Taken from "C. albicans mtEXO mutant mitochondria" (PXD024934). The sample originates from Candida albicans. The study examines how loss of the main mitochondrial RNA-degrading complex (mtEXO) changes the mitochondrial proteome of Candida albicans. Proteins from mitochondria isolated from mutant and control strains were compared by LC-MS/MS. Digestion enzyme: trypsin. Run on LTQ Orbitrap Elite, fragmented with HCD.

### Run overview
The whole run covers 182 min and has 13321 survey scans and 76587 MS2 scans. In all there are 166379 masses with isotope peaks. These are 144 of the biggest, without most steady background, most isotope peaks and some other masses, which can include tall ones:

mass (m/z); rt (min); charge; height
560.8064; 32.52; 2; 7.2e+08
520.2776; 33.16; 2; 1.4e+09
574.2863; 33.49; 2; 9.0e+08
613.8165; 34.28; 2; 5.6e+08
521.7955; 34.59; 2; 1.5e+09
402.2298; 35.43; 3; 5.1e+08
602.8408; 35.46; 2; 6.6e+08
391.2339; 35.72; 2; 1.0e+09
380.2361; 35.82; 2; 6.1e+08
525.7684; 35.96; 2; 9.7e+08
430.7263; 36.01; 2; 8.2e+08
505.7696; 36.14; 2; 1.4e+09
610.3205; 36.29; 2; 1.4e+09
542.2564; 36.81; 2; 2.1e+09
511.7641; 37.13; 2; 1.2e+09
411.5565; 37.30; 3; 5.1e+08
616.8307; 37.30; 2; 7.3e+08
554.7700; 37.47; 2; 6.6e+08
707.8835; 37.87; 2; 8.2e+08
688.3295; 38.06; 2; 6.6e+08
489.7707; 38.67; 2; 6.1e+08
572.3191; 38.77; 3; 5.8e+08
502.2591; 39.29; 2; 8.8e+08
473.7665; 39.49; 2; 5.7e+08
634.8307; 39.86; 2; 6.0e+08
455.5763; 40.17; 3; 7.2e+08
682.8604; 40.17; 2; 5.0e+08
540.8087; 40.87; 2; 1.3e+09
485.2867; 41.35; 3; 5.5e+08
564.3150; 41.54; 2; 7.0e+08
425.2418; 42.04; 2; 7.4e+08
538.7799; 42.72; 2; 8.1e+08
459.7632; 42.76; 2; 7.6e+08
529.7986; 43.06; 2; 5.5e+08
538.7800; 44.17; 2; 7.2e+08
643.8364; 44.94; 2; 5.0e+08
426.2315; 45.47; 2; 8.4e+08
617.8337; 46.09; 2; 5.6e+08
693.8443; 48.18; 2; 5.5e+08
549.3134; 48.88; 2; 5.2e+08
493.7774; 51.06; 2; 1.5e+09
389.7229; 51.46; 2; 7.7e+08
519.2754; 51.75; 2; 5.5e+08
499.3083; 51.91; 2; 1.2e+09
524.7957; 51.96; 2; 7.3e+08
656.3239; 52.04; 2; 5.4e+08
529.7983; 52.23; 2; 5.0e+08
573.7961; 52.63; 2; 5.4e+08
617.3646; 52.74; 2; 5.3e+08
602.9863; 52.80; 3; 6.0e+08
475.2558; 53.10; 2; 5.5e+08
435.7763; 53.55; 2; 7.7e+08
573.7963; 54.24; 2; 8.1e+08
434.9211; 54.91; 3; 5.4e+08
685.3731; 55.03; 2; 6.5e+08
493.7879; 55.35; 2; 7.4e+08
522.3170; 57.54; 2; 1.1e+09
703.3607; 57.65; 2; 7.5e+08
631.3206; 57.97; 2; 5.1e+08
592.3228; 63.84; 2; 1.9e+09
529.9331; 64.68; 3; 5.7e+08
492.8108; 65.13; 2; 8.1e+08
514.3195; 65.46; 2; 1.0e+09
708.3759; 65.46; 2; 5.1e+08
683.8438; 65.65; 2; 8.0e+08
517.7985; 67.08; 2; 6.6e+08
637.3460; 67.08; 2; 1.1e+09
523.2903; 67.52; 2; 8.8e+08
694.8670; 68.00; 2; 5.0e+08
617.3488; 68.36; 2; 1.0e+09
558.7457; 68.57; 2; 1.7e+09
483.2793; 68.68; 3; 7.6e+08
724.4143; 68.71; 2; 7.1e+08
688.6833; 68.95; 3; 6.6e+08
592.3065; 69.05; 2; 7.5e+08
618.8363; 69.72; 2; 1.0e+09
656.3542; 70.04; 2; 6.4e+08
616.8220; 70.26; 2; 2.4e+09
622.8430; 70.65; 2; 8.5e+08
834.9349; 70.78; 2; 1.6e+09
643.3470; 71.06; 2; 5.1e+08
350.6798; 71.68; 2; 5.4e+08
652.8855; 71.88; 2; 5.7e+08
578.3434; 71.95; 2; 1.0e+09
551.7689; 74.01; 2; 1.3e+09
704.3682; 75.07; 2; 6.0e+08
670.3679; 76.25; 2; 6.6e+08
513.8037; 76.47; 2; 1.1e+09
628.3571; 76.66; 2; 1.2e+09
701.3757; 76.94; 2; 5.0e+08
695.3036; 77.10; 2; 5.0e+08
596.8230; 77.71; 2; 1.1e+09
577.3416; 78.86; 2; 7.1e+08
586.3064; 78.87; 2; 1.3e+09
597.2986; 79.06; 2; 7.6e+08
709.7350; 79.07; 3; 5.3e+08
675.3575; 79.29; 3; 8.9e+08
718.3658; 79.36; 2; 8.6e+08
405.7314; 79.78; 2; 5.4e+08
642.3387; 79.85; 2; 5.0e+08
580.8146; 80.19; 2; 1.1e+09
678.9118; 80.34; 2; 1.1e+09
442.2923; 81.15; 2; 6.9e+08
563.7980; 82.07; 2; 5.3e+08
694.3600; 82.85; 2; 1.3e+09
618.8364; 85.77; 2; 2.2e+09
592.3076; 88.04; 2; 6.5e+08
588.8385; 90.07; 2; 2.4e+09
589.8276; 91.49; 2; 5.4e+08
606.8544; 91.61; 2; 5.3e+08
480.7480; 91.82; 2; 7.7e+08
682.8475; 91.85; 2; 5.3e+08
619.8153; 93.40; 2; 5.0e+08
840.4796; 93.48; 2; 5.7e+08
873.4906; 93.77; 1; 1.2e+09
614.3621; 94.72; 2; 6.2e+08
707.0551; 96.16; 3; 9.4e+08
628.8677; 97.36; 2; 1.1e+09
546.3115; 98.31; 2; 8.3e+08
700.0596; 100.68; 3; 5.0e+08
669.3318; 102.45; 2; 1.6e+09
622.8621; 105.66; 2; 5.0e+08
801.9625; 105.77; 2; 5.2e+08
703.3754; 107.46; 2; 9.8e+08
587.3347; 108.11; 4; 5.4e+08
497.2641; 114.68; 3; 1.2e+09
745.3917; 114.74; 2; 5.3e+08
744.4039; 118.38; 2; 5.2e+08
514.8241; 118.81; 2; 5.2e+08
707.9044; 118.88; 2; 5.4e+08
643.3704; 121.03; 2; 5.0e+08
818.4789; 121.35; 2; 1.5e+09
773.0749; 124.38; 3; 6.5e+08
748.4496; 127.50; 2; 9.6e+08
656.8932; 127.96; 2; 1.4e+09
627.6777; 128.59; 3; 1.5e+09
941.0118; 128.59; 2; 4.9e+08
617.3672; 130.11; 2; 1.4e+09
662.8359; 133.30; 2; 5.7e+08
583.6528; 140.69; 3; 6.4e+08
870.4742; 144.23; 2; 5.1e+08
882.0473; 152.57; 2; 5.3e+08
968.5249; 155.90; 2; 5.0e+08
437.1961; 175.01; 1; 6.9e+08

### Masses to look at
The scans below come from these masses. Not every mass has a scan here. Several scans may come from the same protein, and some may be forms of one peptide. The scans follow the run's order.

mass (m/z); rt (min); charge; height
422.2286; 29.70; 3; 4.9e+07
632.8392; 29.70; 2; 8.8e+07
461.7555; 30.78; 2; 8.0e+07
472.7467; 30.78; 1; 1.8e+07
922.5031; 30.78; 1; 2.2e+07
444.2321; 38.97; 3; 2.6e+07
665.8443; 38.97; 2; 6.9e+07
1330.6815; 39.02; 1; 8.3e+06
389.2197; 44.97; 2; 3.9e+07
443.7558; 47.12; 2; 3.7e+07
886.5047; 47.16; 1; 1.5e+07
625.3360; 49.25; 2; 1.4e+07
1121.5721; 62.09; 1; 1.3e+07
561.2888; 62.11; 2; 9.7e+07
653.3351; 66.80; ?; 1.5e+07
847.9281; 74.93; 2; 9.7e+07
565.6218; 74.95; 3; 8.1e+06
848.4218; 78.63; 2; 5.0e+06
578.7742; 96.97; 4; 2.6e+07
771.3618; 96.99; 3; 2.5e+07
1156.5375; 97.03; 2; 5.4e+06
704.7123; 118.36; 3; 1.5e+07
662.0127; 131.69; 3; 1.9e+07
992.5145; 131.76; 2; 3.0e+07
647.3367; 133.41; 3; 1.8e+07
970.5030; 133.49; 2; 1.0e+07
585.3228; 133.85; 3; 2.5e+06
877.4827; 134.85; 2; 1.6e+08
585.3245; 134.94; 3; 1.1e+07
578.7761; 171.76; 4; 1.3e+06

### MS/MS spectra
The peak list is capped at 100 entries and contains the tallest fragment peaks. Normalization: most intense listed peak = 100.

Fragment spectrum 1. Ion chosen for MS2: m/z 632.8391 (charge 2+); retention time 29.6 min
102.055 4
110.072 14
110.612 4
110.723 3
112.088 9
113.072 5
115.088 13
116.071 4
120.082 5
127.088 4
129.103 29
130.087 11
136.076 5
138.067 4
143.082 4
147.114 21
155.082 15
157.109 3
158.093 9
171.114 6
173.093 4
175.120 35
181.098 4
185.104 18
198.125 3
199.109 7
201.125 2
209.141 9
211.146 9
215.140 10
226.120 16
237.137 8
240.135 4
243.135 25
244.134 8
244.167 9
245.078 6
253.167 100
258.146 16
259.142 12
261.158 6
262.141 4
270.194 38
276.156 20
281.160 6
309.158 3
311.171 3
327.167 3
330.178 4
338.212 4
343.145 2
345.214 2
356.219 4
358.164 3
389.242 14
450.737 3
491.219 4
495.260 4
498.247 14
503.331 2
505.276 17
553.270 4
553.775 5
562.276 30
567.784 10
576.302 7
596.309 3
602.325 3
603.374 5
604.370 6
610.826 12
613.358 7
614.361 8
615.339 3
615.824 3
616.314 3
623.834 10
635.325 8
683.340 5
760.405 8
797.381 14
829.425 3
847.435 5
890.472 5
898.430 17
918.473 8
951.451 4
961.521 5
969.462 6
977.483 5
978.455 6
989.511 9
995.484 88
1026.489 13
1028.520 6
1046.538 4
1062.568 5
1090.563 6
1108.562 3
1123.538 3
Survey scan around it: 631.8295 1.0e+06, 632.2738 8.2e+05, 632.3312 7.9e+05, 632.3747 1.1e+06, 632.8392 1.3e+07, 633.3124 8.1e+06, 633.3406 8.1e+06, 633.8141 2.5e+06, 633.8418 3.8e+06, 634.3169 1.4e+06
Top candidate: IRPTYESAATR [99%]
From: Carnitine O-acetyltransferase, mitochondrial (CAT2, Q5AMQ5)
Peak identities: 102.055 = imm(E), 112.088 = imm(R-NH3), 136.076 = imm(Y), 155.082 = int. AT-H2O, 157.109 = y1-H2O, 158.093 = y1-NH3, 171.114 = int. PT-CO, 173.093 = int. AT, 175.120 = y1, 181.098 = int. PT-H2O, 199.109 = int. PT, 244.134 = y5-H2O++, 253.167 = b2-NH3, 259.142 = y2-NH3, 270.194 = b2, 330.178 = y3-NH3, 450.737 = b8-H2O++, 491.219 = int. PTYE, 495.260 = b9++, 498.247 = y9++, 505.276 = y5, 567.784 = y10-NH3++, 576.302 = y10++, 616.314 = y6-H2O, 623.834 = p-H2O++, 760.405 = b6, 797.381 = y7, 829.425 = b7-H2O, 847.435 = b7, 898.430 = y8, 918.473 = b8, 961.521 = a9, 977.483 = y9-H2O, 978.455 = y9-NH3, 989.511 = b9, 995.484 = y9, 1062.568 = a10, 1090.563 = b10
Probably co-isolated: AAPGATNSTSFNK, 2+, precursor 633.31. Ions: 143.082 = b2, 147.114 = y1, 240.135 = b3, 261.158 = y2, 596.309 = y5, 683.340 = y6, 1026.489 = y10, 1123.538 = y11

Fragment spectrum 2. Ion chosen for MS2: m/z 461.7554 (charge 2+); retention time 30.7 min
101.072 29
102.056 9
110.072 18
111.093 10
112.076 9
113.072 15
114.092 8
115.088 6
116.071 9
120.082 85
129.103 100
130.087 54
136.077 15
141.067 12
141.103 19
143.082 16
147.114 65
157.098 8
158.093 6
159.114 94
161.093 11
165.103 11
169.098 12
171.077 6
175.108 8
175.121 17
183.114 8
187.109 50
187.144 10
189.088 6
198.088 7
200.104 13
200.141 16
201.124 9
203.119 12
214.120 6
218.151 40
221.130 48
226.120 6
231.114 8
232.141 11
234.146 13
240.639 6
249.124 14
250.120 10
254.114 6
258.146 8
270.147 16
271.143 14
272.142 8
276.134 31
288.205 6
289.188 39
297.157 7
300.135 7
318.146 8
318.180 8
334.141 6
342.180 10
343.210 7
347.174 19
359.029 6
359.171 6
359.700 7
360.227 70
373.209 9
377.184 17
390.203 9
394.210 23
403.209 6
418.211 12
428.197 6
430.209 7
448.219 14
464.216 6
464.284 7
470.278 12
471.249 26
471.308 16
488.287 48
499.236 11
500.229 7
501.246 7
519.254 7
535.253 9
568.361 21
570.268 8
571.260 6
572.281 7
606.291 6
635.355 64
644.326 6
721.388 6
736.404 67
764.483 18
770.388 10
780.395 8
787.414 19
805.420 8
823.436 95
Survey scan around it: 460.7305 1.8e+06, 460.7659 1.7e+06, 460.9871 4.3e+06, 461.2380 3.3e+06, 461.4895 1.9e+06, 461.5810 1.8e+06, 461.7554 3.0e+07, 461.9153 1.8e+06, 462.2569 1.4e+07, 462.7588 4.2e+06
Top candidate: VSTFQAAAK [99%]
From: Carnitine O-acetyltransferase, mitochondrial (CAT2, Q5AMQ5)
Peak identities: 101.072 = imm(Q), 115.088 = int. AA-CO, 120.082 = imm(F), 129.103 = y1-H2O, 130.087 = y1-NH3, 143.082 = int. AA, 147.114 = y1, 159.114 = a2, 161.093 = int. ST-CO, 169.098 = b2-H2O, 171.077 = int. ST-H2O, 187.109 = b2, 189.088 = int. ST, 200.104 = int. QA, 200.141 = y2-H2O, 201.124 = y2-NH3, 214.120 = int. AAA, 218.151 = y2, 221.130 = int. TF-CO, 231.114 = int. TF-H2O, 249.124 = int. TF, 270.147 = b3-H2O, 271.143 = int. QAA, 276.134 = int. FQ, 289.188 = y3, 318.180 = y6++, 342.180 = int. QAAA, 347.174 = int. FQA, 359.171 = int. TFQ-H2O, 359.700 = y7-H2O++, 360.227 = y4, 377.184 = int. TFQ, 418.211 = int. FQAA, 448.219 = int. TFQA, 464.216 = int. STFQ, 488.287 = y5, 635.355 = y6, 736.404 = y7, 805.420 = y8-H2O, 823.436 = y8

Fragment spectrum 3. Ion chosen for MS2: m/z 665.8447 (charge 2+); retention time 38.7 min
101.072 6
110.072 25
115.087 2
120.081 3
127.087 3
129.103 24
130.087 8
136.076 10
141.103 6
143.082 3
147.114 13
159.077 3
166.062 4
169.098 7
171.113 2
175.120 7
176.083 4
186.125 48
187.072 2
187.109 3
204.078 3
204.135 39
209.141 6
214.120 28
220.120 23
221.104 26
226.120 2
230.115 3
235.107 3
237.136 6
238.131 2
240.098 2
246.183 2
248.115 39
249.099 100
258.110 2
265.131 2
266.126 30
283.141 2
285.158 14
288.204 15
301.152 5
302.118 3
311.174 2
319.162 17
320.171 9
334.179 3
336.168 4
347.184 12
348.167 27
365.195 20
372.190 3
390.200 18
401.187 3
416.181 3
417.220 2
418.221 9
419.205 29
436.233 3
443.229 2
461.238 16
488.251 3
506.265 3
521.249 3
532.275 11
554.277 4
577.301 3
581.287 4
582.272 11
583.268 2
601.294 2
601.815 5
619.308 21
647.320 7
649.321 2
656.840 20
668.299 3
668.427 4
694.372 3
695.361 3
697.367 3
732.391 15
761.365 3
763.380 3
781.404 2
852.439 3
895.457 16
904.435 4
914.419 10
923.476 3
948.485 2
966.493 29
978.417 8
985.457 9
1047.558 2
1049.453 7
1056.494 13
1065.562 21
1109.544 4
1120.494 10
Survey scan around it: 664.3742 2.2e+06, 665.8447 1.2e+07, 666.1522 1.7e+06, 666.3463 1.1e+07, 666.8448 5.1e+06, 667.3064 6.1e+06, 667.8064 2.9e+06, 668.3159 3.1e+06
Top candidate: QHVAYLSAAADGK [99%]
From: Carnitine O-acetyltransferase, mitochondrial (CAT2, Q5AMQ5)
Peak identities: 101.072 = a1, 110.072 = imm(H), 115.087 = int. AA-CO, 129.103 = y1-H2O, 130.087 = y1-NH3, 136.076 = imm(Y), 143.082 = int. AA, 147.114 = y1, 159.077 = int. SA, 171.113 = int. VA, 186.125 = y2-H2O, 187.072 = int. AD, 187.109 = y2-NH3, 204.135 = y2, 209.141 = int. HV-CO, 214.120 = int. AAA, 230.115 = int. SAA, 235.107 = int. AY, 237.136 = int. HV, 238.131 = a2, 248.115 = b2-H2O, 249.099 = b2-NH3, 258.110 = int. AAD, 266.126 = b2, 301.152 = y3-H2O, 319.162 = y3, 334.179 = int. VAY, 347.184 = b3-H2O, 348.167 = b3-NH3, 365.195 = b3, 372.190 = y4-H2O, 390.200 = y4, 418.221 = b4-H2O, 419.205 = b4-NH3, 436.233 = b4, 443.229 = y5-H2O, 461.238 = y5, 532.275 = y6, 581.287 = b5-H2O, 582.272 = b5-NH3, 601.294 = y7-H2O, 601.815 = y12++, 619.308 = y7, 656.840 = p-H2O++, 694.372 = b6-H2O, 695.361 = b6-NH3, 732.391 = y8, 781.404 = b7-H2O, 852.439 = b8-H2O, 895.457 = y9, 923.476 = b9-H2O, 948.485 = y10-H2O, 966.493 = y10, 1047.558 = y11-H2O, 1065.562 = y11, 1109.544 = b11-H2O

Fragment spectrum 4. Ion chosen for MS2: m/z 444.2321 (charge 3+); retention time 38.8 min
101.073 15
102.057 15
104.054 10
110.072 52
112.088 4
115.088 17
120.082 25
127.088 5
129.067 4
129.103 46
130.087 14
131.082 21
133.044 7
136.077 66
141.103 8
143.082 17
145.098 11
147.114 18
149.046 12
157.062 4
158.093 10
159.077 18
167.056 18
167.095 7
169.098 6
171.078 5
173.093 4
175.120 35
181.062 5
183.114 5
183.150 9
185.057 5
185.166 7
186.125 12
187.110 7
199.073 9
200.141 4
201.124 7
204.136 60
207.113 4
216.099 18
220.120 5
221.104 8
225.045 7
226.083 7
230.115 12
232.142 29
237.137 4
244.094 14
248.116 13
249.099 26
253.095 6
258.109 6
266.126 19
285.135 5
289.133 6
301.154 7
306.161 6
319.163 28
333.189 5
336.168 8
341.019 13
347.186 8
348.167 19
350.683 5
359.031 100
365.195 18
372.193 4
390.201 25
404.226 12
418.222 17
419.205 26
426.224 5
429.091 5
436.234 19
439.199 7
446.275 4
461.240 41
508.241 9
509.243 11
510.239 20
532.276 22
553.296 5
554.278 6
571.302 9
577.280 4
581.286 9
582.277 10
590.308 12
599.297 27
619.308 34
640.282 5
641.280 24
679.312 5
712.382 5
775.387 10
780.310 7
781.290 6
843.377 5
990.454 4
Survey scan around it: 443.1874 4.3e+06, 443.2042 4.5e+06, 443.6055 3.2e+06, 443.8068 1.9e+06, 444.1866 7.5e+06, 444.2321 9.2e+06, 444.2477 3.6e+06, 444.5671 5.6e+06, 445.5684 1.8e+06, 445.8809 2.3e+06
The same neutral mass as scan 3, at another charge and at about the same time. Recurring here: scan 3's b4, y1, y2, y3, y4, y5, y6 and y7.
Top candidate: QHVAYLSAAADGK [99%]
From: Carnitine O-acetyltransferase, mitochondrial (CAT2, Q5AMQ5)
Peak identities: 101.073 = a1, 110.072 = imm(H), 115.088 = int. AA-CO, 129.103 = y1-H2O, 130.087 = y1-NH3, 131.082 = int. SA-CO, 136.077 = imm(Y), 143.082 = int. AA, 147.114 = y1, 159.077 = int. SA, 183.114 = int. LS-H2O, 186.125 = y2-H2O, 187.110 = y2-NH3, 201.124 = int. LS, 204.136 = y2, 230.115 = int. SAA, 237.137 = int. HV, 244.094 = int. ADG, 248.116 = b2-H2O, 249.099 = b2-NH3, 258.109 = int. AAD, 266.126 = b2, 301.154 = y3-H2O, 319.163 = y3, 347.186 = b3-H2O, 348.167 = b3-NH3, 365.195 = b3, 372.193 = y4-H2O, 390.201 = y4, 418.222 = b4-H2O, 419.205 = b4-NH3, 436.234 = b4, 461.240 = y5, 532.276 = y6, 571.302 = a5, 581.286 = b5-H2O, 599.297 = b5, 619.308 = y7, 712.382 = b6

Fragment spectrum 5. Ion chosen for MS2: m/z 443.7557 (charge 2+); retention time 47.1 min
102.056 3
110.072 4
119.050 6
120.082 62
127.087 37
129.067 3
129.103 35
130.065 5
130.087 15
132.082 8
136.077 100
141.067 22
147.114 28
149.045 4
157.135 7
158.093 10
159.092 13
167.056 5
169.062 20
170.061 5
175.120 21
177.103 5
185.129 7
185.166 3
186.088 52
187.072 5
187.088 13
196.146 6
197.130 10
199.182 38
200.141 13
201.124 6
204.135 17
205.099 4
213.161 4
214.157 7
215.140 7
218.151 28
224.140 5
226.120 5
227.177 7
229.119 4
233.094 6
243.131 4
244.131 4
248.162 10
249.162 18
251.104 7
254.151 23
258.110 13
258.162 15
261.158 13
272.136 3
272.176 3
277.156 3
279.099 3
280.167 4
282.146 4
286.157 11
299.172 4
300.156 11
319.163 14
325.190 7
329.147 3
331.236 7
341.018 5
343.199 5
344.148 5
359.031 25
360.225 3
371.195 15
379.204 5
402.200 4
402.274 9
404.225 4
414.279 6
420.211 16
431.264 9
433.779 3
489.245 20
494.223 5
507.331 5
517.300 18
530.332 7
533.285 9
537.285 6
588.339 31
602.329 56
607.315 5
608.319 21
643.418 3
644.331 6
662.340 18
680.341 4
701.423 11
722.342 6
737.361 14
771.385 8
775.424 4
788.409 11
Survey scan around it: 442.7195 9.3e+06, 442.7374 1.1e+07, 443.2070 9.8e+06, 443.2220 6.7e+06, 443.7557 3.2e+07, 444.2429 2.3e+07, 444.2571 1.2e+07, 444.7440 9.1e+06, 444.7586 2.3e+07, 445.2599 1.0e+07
Top candidate: ANIADAIAK [99%]
From: Carnitine O-acetyltransferase, mitochondrial (CAT2, Q5AMQ5)
Peak identities: 129.103 = y1-H2O, 130.087 = y1-NH3, 147.114 = y1, 158.093 = a2, 169.062 = b2-NH3, 186.088 = b2, 200.141 = y2-H2O, 201.124 = y2-NH3, 218.151 = y2, 258.110 = int. ADA, 282.146 = b3-NH3, 286.157 = y6-NH3++, 299.172 = b3, 300.156 = int. IAD, 331.236 = y3, 371.195 = int. IADA, 402.274 = y4, 517.300 = y5, 588.339 = y6, 701.423 = y7

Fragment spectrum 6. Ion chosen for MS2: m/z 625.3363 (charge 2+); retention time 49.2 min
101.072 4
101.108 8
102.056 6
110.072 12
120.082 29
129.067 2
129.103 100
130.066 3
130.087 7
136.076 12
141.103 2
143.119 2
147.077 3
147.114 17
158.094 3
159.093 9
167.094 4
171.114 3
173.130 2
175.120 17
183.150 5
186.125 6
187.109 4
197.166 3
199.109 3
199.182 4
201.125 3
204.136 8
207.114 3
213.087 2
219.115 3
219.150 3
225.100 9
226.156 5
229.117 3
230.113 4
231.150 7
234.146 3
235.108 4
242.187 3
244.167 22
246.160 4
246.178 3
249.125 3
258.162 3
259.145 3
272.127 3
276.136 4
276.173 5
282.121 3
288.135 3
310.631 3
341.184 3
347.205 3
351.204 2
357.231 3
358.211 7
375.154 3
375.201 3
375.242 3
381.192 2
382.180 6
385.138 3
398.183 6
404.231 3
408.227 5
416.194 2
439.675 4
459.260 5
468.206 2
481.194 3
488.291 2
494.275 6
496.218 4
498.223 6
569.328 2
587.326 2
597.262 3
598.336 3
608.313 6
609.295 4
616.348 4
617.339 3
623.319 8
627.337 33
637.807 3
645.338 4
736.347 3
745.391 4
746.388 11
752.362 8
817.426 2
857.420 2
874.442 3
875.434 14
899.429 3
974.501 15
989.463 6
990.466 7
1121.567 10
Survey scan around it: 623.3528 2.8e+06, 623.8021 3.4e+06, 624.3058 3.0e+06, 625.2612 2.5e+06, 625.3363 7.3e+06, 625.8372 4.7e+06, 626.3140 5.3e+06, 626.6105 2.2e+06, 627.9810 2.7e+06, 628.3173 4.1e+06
Top candidate: KFVETWTNPK [99%]
From: Carnitine O-acetyltransferase, mitochondrial (CAT2, Q5AMQ5)
Peak identities: 101.108 = a1, 102.056 = imm(E), 120.082 = imm(F), 129.103 = y1-H2O, 130.087 = y1-NH3, 147.114 = y1, 159.093 = imm(W), 226.156 = y2-H2O, 244.167 = y2, 258.162 = b2-H2O, 259.145 = b2-NH3, 276.173 = b2, 341.184 = y3-NH3, 357.231 = b3-H2O, 358.211 = y3, 375.242 = b3, 459.260 = y4, 587.326 = b5-H2O, 645.338 = y5, 746.388 = y6, 857.420 = y7-H2O, 874.442 = b7-H2O, 875.434 = y7, 974.501 = y8, 1121.567 = y9
Probably co-isolated: SGLDEEQLAER, 2+, precursor 623.80. Ions: 175.120 = y1, 375.201 = y3, 616.348 = y5, 745.391 = y6, 989.463 = y8

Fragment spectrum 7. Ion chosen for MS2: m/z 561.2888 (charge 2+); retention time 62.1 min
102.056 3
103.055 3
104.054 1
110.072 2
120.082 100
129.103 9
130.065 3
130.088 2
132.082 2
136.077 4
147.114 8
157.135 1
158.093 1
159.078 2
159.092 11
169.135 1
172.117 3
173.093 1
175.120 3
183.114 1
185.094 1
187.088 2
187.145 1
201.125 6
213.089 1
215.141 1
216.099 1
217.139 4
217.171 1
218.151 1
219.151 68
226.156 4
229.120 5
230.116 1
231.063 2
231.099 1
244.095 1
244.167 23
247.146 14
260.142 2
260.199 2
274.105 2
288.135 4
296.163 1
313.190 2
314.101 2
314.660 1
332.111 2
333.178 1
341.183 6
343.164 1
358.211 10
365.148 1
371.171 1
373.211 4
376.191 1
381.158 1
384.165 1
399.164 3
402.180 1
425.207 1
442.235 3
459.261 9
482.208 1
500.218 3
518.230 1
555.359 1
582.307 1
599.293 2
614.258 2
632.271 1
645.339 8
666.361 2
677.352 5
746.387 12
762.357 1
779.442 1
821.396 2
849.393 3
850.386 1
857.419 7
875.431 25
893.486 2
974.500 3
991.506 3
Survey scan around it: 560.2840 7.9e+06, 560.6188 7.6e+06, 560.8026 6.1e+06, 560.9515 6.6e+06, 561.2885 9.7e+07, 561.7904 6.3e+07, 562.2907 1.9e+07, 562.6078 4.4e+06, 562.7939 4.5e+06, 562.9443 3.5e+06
Relative to scan 6, the neutral mass is about 128.10 Da lighter. The peaks in common include that scan's y1, y2, y3, y4, y5, y6, y7 and y8. Shifted by that mass: that scan's b3 to 247.146 (b2 here).
Top candidate: FVETWTNPK [99%]
From: Carnitine O-acetyltransferase, mitochondrial (CAT2, Q5AMQ5)
Peak identities: 102.056 = imm(E), 120.082 = imm(F), 129.103 = y1-H2O, 130.088 = y1-NH3, 147.114 = y1, 159.092 = imm(W), 213.089 = int. ET-H2O, 216.099 = int. TN, 219.151 = a2, 226.156 = y2-H2O, 231.099 = int. ET, 244.167 = y2, 247.146 = b2, 260.142 = int. TW-CO, 288.135 = int. TW, 314.660 = y5-NH3++, 341.183 = y3-NH3, 358.211 = y3, 376.191 = b3, 402.180 = int. WTN, 442.235 = y4-NH3, 459.261 = y4, 518.230 = int. ETWT, 645.339 = y5, 746.387 = y6, 857.419 = y7-H2O, 875.431 = y7, 974.500 = y8
Probably co-isolated: VENLTINYR, 2+, precursor 561.31. Ions: 175.120 = y1, 229.120 = b2, 343.164 = b3, 666.361 = y5, 779.442 = y6, 893.486 = y7

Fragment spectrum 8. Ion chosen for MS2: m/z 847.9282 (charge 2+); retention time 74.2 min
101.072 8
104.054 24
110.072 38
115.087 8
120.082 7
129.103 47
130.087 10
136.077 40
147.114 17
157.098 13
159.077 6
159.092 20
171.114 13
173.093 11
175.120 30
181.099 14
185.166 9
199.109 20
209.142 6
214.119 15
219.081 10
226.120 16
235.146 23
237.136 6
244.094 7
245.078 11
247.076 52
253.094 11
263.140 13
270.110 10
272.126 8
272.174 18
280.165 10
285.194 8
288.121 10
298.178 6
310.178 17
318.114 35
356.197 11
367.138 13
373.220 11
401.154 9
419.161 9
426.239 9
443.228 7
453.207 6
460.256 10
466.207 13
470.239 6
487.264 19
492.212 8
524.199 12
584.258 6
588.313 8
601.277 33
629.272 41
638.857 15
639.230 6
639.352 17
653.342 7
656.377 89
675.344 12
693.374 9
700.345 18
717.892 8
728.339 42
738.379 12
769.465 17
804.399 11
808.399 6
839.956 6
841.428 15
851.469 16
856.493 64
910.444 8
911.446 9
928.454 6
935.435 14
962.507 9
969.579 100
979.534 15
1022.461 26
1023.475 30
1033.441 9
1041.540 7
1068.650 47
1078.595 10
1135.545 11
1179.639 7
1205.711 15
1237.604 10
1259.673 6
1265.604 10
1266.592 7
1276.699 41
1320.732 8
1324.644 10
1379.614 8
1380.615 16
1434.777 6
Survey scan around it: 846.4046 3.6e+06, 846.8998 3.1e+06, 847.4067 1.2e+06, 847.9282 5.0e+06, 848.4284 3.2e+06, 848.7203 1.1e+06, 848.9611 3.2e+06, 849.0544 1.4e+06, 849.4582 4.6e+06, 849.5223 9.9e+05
Top candidate: MDATPTVQLNNTVYK [99%]
From: Carnitine O-acetyltransferase, mitochondrial (CAT2, Q5AMQ5)
Peak identities: 101.072 = imm(Q), 104.054 = imm(M), 129.103 = y1-H2O, 130.087 = y1-NH3, 136.077 = imm(Y), 147.114 = y1, 219.081 = a2, 247.076 = b2, 270.110 = int. DAT-H2O, 280.165 = int. PTV-H2O, 288.121 = int. DAT, 298.178 = int. PTV, 310.178 = y2, 318.114 = b3, 356.197 = int. QLN, 401.154 = b4-H2O, 419.161 = b4, 426.239 = y7++, 443.228 = int. LNNT, 470.239 = int. QLNN, 638.857 = y11++, 738.379 = y6, 851.469 = y7, 962.507 = y8-NH3, 979.534 = y8, 1078.595 = y9, 1179.639 = y10, 1259.673 = y11-NH3, 1276.699 = y11

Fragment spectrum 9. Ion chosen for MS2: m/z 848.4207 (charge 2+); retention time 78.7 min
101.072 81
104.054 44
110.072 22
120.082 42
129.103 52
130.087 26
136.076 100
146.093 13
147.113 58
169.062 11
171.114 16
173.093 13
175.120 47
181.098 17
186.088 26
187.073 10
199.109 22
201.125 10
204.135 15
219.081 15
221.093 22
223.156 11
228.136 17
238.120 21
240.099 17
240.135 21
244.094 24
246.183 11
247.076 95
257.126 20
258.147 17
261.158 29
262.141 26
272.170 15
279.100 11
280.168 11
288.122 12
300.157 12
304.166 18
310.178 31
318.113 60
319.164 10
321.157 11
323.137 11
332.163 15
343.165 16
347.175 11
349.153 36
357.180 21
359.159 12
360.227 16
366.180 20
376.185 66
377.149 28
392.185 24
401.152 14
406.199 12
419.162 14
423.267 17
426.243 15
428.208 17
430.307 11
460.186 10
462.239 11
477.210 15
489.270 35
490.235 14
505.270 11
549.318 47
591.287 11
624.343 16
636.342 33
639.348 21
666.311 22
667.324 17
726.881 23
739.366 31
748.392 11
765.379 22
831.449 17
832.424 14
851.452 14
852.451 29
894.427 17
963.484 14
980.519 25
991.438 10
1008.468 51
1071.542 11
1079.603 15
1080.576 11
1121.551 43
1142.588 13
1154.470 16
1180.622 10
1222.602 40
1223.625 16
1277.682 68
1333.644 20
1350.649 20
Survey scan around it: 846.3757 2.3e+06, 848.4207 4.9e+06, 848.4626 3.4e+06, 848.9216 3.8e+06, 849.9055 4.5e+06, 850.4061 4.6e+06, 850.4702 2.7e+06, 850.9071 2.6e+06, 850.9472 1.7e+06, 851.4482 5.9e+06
Against scan 8, the neutral mass is about 0.99 Da heavier. Shared peaks include scan 8's b2, b3, b4, y1 and y2. Shifted by that mass: scan 8's y6 to 739.366, y7 to 852.451, y8 to 980.519, y10 to 1180.622, y11 to 1277.682.
Top candidate: MDATPTVQLN[Deamidated]NTVYK [95%]
From: Carnitine O-acetyltransferase, mitochondrial (CAT2, Q5AMQ5)
Peak identities: 101.072 = imm(Q), 104.054 = imm(M), 129.103 = y1-H2O, 130.087 = y1-NH3, 136.076 = imm(Y), 147.113 = y1, 219.081 = a2, 247.076 = b2, 288.122 = int. DAT, 300.157 = int. TPT, 310.178 = y2, 318.113 = b3, 343.165 = int. LN[Deamidated]N, 357.180 = int. QLN[Deamidated], 401.152 = b4-H2O, 419.162 = b4, 624.343 = y5, 639.348 = y11++, 739.366 = y6, 852.451 = y7, 963.484 = y8-NH3, 980.519 = y8, 1180.622 = y10, 1277.682 = y11

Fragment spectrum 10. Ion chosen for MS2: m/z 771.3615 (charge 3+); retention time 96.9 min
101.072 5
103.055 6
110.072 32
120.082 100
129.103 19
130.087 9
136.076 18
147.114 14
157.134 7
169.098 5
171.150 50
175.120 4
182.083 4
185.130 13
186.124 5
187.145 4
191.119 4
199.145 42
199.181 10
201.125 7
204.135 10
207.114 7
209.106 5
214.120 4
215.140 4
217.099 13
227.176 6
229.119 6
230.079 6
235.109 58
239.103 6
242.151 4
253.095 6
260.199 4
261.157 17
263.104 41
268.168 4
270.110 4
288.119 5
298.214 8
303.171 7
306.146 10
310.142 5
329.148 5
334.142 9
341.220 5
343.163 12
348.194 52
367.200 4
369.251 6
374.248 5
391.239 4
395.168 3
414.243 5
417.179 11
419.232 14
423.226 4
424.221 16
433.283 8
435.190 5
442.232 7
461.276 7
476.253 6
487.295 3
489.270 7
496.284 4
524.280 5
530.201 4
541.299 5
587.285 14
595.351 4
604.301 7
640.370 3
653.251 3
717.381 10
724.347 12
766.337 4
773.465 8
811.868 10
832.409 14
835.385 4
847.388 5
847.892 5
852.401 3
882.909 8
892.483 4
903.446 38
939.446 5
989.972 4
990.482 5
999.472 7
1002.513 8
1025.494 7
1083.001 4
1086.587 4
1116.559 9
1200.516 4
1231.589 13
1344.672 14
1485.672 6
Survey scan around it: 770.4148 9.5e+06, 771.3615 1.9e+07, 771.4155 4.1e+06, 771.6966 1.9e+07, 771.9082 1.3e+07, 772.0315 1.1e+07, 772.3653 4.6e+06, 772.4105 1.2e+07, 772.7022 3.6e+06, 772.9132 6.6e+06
Top candidate: FDATIAAHDEEIFQHYGYGK [99%]
From: Carnitine O-acetyltransferase, mitochondrial (CAT2, Q5AMQ5)
Peak identities: 101.072 = imm(Q), 110.072 = imm(H), 120.082 = imm(F), 129.103 = y1-H2O, 130.087 = y1-NH3, 136.076 = imm(Y), 147.114 = y1, 157.134 = int. IA-CO, 185.130 = int. IA, 186.124 = y2-H2O, 187.145 = int. TI-CO, 204.135 = y2, 209.106 = int. AH, 215.140 = int. TI, 235.109 = a2, 253.095 = int. HD, 263.104 = b2, 270.110 = int. DAT-H2O, 288.119 = int. DAT, 306.146 = a3, 334.142 = b3, 367.200 = y3, 395.168 = int. AAHD, 417.179 = b4-H2O, 424.221 = y4, 435.190 = b4, 587.285 = y5, 724.347 = y6, 811.868 = y13++, 835.385 = y7-NH3, 847.388 = y14++, 847.892 = y14++ isotope, 852.401 = y7, 882.909 = y15++, 939.446 = y16++, 989.972 = y17++, 990.482 = y17++ isotope, 999.472 = y8, 1025.494 = y18++, 1083.001 = y19++, 1200.516 = b11, 1485.672 = y12
Probably co-isolated: VVLDNVADLDDINK, 2+, precursor 771.91. Ions: 199.145 = b2, 261.157 = y2, 489.270 = y4, 541.299 = b5, 604.301 = y5, 640.370 = b6, 717.381 = y6, 832.409 = y7, 903.446 = y8, 1002.513 = y9, 1116.559 = y10, 1231.589 = y11, 1344.672 = y12

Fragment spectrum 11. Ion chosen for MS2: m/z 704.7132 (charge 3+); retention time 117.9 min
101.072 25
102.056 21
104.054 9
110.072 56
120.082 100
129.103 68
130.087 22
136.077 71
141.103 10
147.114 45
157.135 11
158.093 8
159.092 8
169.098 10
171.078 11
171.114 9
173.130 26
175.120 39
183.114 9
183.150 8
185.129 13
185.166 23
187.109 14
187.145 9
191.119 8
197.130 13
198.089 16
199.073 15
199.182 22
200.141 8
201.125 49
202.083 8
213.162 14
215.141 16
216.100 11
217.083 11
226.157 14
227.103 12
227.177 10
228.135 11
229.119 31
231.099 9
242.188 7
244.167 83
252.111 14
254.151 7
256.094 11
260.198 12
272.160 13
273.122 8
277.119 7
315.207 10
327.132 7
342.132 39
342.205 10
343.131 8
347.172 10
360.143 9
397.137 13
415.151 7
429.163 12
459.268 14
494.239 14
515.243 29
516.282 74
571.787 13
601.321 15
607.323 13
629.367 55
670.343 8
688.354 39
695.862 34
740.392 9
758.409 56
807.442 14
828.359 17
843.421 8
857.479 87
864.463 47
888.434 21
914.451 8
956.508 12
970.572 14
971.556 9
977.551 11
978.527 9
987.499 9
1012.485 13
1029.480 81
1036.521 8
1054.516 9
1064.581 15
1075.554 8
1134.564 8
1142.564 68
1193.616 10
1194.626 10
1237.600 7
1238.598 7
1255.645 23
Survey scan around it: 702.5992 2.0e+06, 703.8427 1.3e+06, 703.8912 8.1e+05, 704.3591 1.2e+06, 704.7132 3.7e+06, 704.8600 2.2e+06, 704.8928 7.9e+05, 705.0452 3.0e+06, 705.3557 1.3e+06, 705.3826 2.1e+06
Top candidate: KITEESPEDLIVEIGGSAPK [99%]
From: Carnitine O-acetyltransferase, mitochondrial (CAT2, Q5AMQ5)
Peak identities: 102.056 = imm(E), 129.103 = y1-H2O, 130.087 = y1-NH3, 147.114 = y1, 198.089 = int. GSA-H2O, 202.083 = int. GGS, 216.100 = int. GSA, 226.157 = y2-H2O, 228.135 = int. IGG, 242.188 = b2, 244.167 = y2, 273.122 = int. GGSA, 315.207 = y3, 342.132 = int. PED, 342.205 = int. DLI, 360.143 = int. TEE, 429.163 = int. SPED, 515.243 = b9++, 516.282 = y6, 571.787 = b10++, 601.321 = b5, 629.367 = y7, 670.343 = b6-H2O, 688.354 = b6, 740.392 = y8-H2O, 758.409 = y8, 857.479 = y9, 914.451 = b8, 1029.480 = b9, 1142.564 = b10, 1255.645 = b11

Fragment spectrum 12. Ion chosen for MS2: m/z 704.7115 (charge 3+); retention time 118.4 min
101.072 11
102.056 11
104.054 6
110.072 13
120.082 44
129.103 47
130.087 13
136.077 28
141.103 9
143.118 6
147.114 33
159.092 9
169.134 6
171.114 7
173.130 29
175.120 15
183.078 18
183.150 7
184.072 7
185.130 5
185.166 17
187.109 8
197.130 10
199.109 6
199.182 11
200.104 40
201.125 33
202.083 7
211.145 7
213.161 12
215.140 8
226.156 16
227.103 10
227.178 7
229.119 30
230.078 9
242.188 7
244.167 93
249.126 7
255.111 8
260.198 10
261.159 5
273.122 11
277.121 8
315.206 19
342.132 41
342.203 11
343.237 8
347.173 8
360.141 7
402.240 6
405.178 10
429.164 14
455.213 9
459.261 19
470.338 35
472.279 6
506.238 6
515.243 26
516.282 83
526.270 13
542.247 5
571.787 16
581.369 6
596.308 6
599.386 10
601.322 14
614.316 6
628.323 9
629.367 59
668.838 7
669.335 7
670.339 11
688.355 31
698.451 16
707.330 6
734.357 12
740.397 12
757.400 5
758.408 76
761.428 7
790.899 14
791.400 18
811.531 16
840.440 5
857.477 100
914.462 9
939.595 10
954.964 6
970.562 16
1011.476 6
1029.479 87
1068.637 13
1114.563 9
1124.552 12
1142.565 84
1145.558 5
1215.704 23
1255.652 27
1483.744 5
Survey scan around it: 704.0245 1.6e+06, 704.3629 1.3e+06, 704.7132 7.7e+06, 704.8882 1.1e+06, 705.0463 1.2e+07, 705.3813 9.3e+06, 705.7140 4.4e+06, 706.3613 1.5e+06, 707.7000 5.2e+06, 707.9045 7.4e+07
The same precursor as scan 11. The peaks in common include that scan's b11, y1, y2, y3, y6, y7, y8 and y9.
Top candidate: KITEESPEDLIVEIGGSAPK [99%]
From: Carnitine O-acetyltransferase, mitochondrial (CAT2, Q5AMQ5)
Peak identities: 102.056 = imm(E), 129.103 = y1-H2O, 130.087 = y1-NH3, 143.118 = int. IG-CO, 147.114 = y1, 171.114 = int. IG, 184.072 = int. GGS-H2O, 185.166 = int. IV-CO, 197.130 = int. IT-H2O, 199.109 = int. PE-CO, 199.182 = int. LI-CO, 201.125 = int. DL-CO, 202.083 = int. GGS, 213.161 = int. IV, 215.140 = int. IT, 226.156 = y2-H2O, 227.103 = int. PE, 227.178 = int. LI, 229.119 = int. DL, 242.188 = b2, 244.167 = y2, 273.122 = int. GGSA, 315.206 = y3, 342.132 = int. PED, 342.203 = int. DLI, 343.237 = b3, 360.141 = int. TEE, 402.240 = y4, 429.164 = int. SPED, 455.213 = int. PEDL, 459.261 = y5, 472.279 = b4, 506.238 = b9-H2O++, 515.243 = b9++, 516.282 = y6, 571.787 = b10++, 601.322 = b5, 628.323 = b11++, 629.367 = y7, 670.339 = b6-H2O, 688.355 = b6, 740.397 = y8-H2O, 758.408 = y8, 857.477 = y9, 914.462 = b8, 970.562 = y10, 1011.476 = b9-H2O, 1029.479 = b9, 1114.563 = a10, 1124.552 = b10-H2O, 1142.565 = b10, 1255.652 = b11

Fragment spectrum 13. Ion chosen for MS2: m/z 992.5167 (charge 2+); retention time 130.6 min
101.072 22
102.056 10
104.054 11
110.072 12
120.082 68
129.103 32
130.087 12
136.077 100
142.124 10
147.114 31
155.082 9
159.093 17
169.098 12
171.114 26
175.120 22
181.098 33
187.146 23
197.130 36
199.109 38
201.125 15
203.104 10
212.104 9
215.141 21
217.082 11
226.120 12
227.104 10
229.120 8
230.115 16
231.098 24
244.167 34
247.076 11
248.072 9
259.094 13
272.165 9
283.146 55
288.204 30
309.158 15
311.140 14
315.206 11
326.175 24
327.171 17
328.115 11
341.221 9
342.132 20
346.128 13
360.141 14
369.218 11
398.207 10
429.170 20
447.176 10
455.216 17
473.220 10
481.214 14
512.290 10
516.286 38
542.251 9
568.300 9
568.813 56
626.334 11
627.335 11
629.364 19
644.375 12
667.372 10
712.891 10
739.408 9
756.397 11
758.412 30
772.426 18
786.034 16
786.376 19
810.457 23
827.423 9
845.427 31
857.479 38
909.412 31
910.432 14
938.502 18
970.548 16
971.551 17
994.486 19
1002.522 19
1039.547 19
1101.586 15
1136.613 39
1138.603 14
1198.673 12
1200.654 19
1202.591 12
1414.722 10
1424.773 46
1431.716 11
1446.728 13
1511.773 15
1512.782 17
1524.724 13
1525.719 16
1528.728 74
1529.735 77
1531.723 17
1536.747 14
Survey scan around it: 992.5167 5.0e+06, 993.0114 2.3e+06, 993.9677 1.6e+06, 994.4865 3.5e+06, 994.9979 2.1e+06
Compared with scan 12, this peptide measures about 128.09 Da lighter. Recurring here: that scan's y1, y2, y3, y6, y7, y8, y9 and y10. Shifted by that mass: that scan's b3 to 215.141 (b2 here), b5 to 473.220 (b4 here).
Top candidate: ITEESPEDLIVEIGGSAPK [99%]
From: Carnitine O-acetyltransferase, mitochondrial (CAT2, Q5AMQ5)
Peak identities: 102.056 = imm(E), 129.103 = y1-H2O, 130.087 = y1-NH3, 147.114 = y1, 187.146 = a2, 197.130 = b2-H2O, 215.141 = b2, 244.167 = y2, 315.206 = y3, 326.175 = b3-H2O, 328.115 = int. EES-H2O, 342.132 = int. PED, 346.128 = int. EES, 360.141 = int. TEE, 447.176 = int. TEES, 455.216 = b4-H2O, 473.220 = b4, 516.286 = y6, 542.251 = b5-H2O, 568.300 = int. PEDLI, 629.364 = y7, 667.372 = int. PEDLIV, 712.891 = y14++, 756.397 = y15++, 758.412 = y8, 857.479 = y9, 970.548 = y10, 971.551 = y10 isotope, 1198.673 = y12, 1424.773 = y14

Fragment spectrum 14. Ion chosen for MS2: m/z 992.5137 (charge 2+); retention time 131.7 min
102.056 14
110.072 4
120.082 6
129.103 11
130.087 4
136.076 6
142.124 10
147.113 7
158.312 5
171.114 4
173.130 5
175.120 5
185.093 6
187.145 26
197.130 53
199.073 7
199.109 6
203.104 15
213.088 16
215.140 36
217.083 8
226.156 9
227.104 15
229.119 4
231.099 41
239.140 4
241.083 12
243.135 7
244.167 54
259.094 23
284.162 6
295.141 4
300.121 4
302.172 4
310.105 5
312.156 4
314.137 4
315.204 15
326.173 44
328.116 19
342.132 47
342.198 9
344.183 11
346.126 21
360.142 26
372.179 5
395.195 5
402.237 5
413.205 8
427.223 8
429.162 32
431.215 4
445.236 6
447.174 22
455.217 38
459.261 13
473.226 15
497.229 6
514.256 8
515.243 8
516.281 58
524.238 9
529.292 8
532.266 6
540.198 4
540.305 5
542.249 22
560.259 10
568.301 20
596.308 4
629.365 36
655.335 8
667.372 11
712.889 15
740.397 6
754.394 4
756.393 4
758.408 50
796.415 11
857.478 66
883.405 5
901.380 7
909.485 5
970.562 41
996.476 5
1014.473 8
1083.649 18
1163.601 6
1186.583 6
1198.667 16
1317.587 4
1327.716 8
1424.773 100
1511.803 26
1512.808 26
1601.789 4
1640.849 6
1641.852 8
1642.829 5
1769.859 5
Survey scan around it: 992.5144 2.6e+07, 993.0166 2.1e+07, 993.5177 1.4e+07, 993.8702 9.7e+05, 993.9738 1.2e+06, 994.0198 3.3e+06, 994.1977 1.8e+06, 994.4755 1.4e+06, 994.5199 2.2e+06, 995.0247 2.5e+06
The same precursor as scan 13. Recurring here: that scan's y6, y7, y8, y9, y10, y12, y14 and y14++.
Top candidate: ITEESPEDLIVEIGGSAPK [99%]
From: Carnitine O-acetyltransferase, mitochondrial (CAT2, Q5AMQ5)
Peak identities: 102.056 = imm(E), 129.103 = y1-H2O, 130.087 = y1-NH3, 147.113 = y1, 171.114 = int. IG, 185.093 = int. SP, 187.145 = a2, 197.130 = b2-H2O, 199.073 = int. ES-H2O, 199.109 = int. PE-CO, 203.104 = int. TE-CO, 213.088 = int. TE-H2O, 215.140 = b2, 217.083 = int. ES, 226.156 = y2-H2O, 227.104 = int. PE, 229.119 = int. DL, 231.099 = int. TE, 241.083 = int. EE-H2O, 243.135 = int. EI, 244.167 = y2, 259.094 = int. EE, 314.137 = int. ESP, 315.204 = y3, 326.173 = b3-H2O, 328.116 = int. EES-H2O, 342.132 = int. PED, 344.183 = b3, 346.126 = int. EES, 360.142 = int. TEE, 402.237 = y4, 429.162 = int. SPED, 447.174 = int. TEES, 455.217 = b4-H2O, 459.261 = y5, 473.226 = b4, 516.281 = y6, 532.266 = a5, 542.249 = b5-H2O, 560.259 = b5, 568.301 = int. PEDLI, 629.365 = y7, 667.372 = int. PEDLIV, 712.889 = y14++, 740.397 = y8-H2O, 758.408 = y8, 857.478 = y9, 901.380 = b8, 970.562 = y10, 1014.473 = b9, 1083.649 = y11, 1198.667 = y12, 1327.716 = y13, 1424.773 = y14, 1511.803 = y15, 1512.808 = y15 isotope, 1640.849 = y16, 1641.852 = y16 isotope

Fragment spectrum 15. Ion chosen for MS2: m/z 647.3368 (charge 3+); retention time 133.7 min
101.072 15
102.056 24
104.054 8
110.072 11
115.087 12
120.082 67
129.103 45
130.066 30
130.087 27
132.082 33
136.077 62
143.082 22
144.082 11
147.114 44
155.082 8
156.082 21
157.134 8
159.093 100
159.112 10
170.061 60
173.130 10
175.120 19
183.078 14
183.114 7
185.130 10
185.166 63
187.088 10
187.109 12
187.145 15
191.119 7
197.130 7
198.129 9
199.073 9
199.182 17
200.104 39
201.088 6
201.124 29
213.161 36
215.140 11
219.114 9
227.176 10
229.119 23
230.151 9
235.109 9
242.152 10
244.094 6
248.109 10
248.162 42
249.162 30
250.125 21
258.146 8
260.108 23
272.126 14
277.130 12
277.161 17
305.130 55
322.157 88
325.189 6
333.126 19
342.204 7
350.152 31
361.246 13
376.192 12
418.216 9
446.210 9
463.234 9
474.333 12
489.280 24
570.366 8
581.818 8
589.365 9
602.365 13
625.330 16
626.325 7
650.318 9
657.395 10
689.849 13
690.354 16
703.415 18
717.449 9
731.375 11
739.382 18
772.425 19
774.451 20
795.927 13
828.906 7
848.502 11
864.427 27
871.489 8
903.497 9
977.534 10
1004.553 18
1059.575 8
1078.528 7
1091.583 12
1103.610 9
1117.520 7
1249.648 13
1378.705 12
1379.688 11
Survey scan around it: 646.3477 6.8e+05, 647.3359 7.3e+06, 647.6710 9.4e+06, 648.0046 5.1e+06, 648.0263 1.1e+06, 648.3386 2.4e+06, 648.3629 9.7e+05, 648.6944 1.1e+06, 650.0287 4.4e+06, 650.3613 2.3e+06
Top candidate: WYLVESANEMKDILTK [99%]
From: Carnitine O-acetyltransferase, mitochondrial (CAT2, Q5AMQ5)
Peak identities: 102.056 = imm(E), 104.054 = imm(M), 129.103 = y1-H2O, 130.087 = y1-NH3, 136.077 = imm(Y), 147.114 = y1, 159.093 = imm(W), 230.151 = y2-H2O, 248.162 = y2, 322.157 = a2, 342.204 = int. LVE, 350.152 = b2, 361.246 = y3, 463.234 = b3, 474.333 = y4, 489.280 = y8++, 581.818 = y10++, 589.365 = y5, 625.330 = y11++, 689.849 = y12++, 690.354 = y12++ isotope, 717.449 = y6, 739.382 = y13++, 795.927 = y14++, 848.502 = y7, 977.534 = y8, 1091.583 = y9, 1249.648 = y11, 1378.705 = y12

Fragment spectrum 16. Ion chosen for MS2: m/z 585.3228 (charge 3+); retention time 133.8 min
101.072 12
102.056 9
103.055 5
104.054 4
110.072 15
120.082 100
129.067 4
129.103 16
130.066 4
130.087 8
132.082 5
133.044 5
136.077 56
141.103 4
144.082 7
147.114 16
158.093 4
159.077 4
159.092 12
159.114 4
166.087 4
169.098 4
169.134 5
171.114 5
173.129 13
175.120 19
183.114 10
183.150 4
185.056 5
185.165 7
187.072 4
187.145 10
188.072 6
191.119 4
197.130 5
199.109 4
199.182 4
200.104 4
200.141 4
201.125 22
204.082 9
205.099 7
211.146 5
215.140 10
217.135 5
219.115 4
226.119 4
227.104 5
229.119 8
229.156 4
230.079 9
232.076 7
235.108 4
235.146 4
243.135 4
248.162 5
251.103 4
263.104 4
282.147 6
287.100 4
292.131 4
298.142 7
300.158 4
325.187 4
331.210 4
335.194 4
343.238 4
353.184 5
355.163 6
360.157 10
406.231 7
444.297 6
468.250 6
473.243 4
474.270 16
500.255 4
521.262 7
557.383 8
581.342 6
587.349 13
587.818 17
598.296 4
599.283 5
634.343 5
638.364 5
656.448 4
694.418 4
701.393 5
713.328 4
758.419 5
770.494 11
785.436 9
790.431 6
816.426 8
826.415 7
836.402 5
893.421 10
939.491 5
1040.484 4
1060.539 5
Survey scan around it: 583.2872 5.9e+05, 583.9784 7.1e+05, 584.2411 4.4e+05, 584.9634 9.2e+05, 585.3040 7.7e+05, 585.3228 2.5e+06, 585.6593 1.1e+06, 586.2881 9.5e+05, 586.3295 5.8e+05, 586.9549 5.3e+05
Top candidate: IGPAEILPFDINPTTR [90%]
From: Carnitine O-acetyltransferase, mitochondrial (CAT2, Q5AMQ5)
Peak identities: 102.056 = imm(E), 120.082 = imm(F), 158.093 = y1-NH3, 171.114 = b2, 175.120 = y1, 226.119 = int. GPA, 282.147 = int. PTT-H2O, 298.142 = int. PAE, 300.158 = int. PTT, 325.187 = int. INP, 355.163 = int. GPAE, 360.157 = int. PFD, 468.250 = b5, 473.243 = y8-H2O++, 474.270 = y4, 694.418 = b7, 701.393 = y6, 816.426 = y7, 1060.539 = y9
Probably co-isolated: NDTIFDYVFGTHPVK, 3+, precursor 584.96. Ions: 147.114 = y1, 230.079 = b2, 343.238 = y3, 581.342 = y5, 638.364 = y6, 785.436 = y7

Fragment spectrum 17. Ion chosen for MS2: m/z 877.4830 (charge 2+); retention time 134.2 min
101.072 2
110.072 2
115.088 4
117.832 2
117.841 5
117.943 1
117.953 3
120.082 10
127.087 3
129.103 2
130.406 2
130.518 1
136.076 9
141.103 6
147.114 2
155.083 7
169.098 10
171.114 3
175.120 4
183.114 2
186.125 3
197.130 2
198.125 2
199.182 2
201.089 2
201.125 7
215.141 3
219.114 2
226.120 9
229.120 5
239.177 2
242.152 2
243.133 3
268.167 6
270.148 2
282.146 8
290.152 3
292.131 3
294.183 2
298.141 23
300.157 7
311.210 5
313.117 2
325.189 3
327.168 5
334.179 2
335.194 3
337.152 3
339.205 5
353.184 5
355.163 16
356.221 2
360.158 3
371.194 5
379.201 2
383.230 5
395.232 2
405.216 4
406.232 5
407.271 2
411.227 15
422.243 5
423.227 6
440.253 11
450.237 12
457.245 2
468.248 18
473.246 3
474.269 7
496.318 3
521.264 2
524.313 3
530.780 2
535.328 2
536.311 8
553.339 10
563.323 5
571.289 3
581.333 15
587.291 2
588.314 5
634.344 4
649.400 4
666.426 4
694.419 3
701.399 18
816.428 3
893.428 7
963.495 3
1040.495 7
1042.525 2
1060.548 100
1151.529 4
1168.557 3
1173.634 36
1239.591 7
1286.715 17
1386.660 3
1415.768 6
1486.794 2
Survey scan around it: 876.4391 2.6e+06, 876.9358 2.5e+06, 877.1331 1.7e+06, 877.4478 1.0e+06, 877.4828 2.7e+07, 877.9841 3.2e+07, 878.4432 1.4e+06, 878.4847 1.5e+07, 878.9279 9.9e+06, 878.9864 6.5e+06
The same neutral mass as scan 16, in a different charge state and at about the same time. Recurring here: scan 16's b2, b5, b7, y1, y4, y6, y7 and y9.
Top candidate: IGPAEILPFDINPTTR [99%]
From: Carnitine O-acetyltransferase, mitochondrial (CAT2, Q5AMQ5)
Peak identities: 120.082 = imm(F), 127.087 = int. GP-CO, 141.103 = int. PA-CO, 155.083 = int. GP, 169.098 = int. PA, 171.114 = b2, 175.120 = y1, 201.089 = int. AE, 201.125 = int. DI-CO, 226.120 = int. GPA, 229.120 = int. DI, 268.167 = b3, 282.146 = int. PTT-H2O, 298.141 = int. PAE, 300.157 = int. PTT, 311.210 = a4, 325.189 = int. INP, 339.205 = b4, 355.163 = int. GPAE, 356.221 = int. EIL, 360.158 = int. PFD, 411.227 = int. PAEI, 440.253 = a5, 450.237 = b5-H2O, 457.245 = y4-NH3, 468.248 = b5, 473.246 = y8-H2O++, 474.269 = y4, 524.313 = int. PAEIL, 530.780 = y9++, 553.339 = a6, 563.323 = b6-H2O, 571.289 = y5-NH3, 581.333 = b6, 587.291 = int. PFDIN, 588.314 = y5, 666.426 = a7, 694.419 = b7, 701.399 = y6, 816.428 = y7, 963.495 = y8, 1060.548 = y9, 1173.634 = y10, 1286.715 = y11, 1415.768 = y12, 1486.794 = y13

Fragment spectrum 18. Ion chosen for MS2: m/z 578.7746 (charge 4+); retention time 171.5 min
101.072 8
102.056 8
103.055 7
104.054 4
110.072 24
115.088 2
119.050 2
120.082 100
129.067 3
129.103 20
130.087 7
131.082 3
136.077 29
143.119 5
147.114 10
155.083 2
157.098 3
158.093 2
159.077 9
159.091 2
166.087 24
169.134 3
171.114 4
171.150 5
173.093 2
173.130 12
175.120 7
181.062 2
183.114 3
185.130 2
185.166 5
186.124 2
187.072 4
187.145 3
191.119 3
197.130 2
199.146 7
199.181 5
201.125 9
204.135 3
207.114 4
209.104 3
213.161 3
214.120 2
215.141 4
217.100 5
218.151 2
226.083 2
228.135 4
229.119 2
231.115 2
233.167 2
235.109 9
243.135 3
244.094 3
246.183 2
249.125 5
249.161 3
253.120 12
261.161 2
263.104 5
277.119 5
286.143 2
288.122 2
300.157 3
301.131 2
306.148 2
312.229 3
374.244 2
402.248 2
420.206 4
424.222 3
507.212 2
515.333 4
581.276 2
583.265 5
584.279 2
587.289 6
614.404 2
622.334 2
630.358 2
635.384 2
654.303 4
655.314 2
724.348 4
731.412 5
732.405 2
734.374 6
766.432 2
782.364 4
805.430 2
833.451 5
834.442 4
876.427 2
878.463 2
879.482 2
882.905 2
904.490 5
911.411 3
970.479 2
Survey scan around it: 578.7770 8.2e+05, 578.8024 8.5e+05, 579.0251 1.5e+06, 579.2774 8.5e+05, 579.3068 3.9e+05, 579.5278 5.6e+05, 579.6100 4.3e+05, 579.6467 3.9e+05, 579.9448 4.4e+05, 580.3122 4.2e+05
Same neutral mass as scan 10, in a different charge state, but 75 min later. Shared peaks include scan 10's b2, y1, y2, y4, y5, y6 and y15++.
Top candidate: FDATIAAHDEEIFQHYGYGK [90%]
From: Carnitine O-acetyltransferase, mitochondrial (CAT2, Q5AMQ5)
Peak identities: 101.072 = imm(Q), 102.056 = imm(E), 110.072 = imm(H), 120.082 = imm(F), 129.103 = y1-H2O, 130.087 = y1-NH3, 136.077 = imm(Y), 147.114 = y1, 186.124 = y2-H2O, 204.135 = y2, 235.109 = a2, 263.104 = b2, 288.122 = int. DAT, 306.148 = a3, 424.222 = y4, 587.289 = y5, 724.348 = y6, 882.905 = y15++

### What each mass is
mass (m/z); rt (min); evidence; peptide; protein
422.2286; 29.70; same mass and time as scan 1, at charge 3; IRPTYESAATR; CAT2
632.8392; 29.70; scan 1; IRPTYESAATR; CAT2
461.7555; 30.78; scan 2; VSTFQAAAK; CAT2
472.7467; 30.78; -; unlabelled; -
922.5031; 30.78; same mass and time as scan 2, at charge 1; VSTFQAAAK; CAT2
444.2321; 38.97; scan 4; QHVAYLSAAADGK; CAT2
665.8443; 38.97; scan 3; QHVAYLSAAADGK; CAT2
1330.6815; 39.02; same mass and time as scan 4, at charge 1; QHVAYLSAAADGK; CAT2
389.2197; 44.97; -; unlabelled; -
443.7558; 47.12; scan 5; ANIADAIAK; CAT2
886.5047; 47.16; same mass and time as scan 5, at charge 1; ANIADAIAK; CAT2
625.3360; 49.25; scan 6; KFVETWTNPK; CAT2
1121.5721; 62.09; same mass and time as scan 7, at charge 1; FVETWTNPK; CAT2
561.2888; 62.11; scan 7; FVETWTNPK; CAT2
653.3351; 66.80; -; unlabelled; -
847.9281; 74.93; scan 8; MDATPTVQLNNTVYK; CAT2
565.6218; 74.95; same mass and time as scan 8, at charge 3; MDATPTVQLNNTVYK; CAT2
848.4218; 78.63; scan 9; MDATPTVQLN[Deamidated]NTVYK; CAT2
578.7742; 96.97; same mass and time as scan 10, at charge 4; FDATIAAHDEEIFQHYGYGK; CAT2
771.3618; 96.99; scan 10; FDATIAAHDEEIFQHYGYGK; CAT2
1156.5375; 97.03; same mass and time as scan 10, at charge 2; FDATIAAHDEEIFQHYGYGK; CAT2
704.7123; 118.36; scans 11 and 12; KITEESPEDLIVEIGGSAPK; CAT2
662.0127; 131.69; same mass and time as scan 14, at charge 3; ITEESPEDLIVEIGGSAPK; CAT2
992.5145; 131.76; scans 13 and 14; ITEESPEDLIVEIGGSAPK; CAT2
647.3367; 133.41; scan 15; WYLVESANEMKDILTK; CAT2
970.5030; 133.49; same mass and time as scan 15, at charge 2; WYLVESANEMKDILTK; CAT2
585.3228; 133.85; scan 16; IGPAEILPFDINPTTR; CAT2
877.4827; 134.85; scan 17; IGPAEILPFDINPTTR; CAT2
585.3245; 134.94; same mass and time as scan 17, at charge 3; IGPAEILPFDINPTTR; CAT2
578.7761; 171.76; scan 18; FDATIAAHDEEIFQHYGYGK; CAT2

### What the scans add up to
- Scans 1, 2, 3, 4, 5, 6, 7, 8, 9, 10, 11, 12, 13, 14, 15, 16, 17 and 18: 12 peptides of Carnitine O-acetyltransferase, mitochondrial (CAT2, Q5AMQ5). These scans cover residues 344-423, 452-462, 481-490, 497-518 and 607-622 of its 632 residues.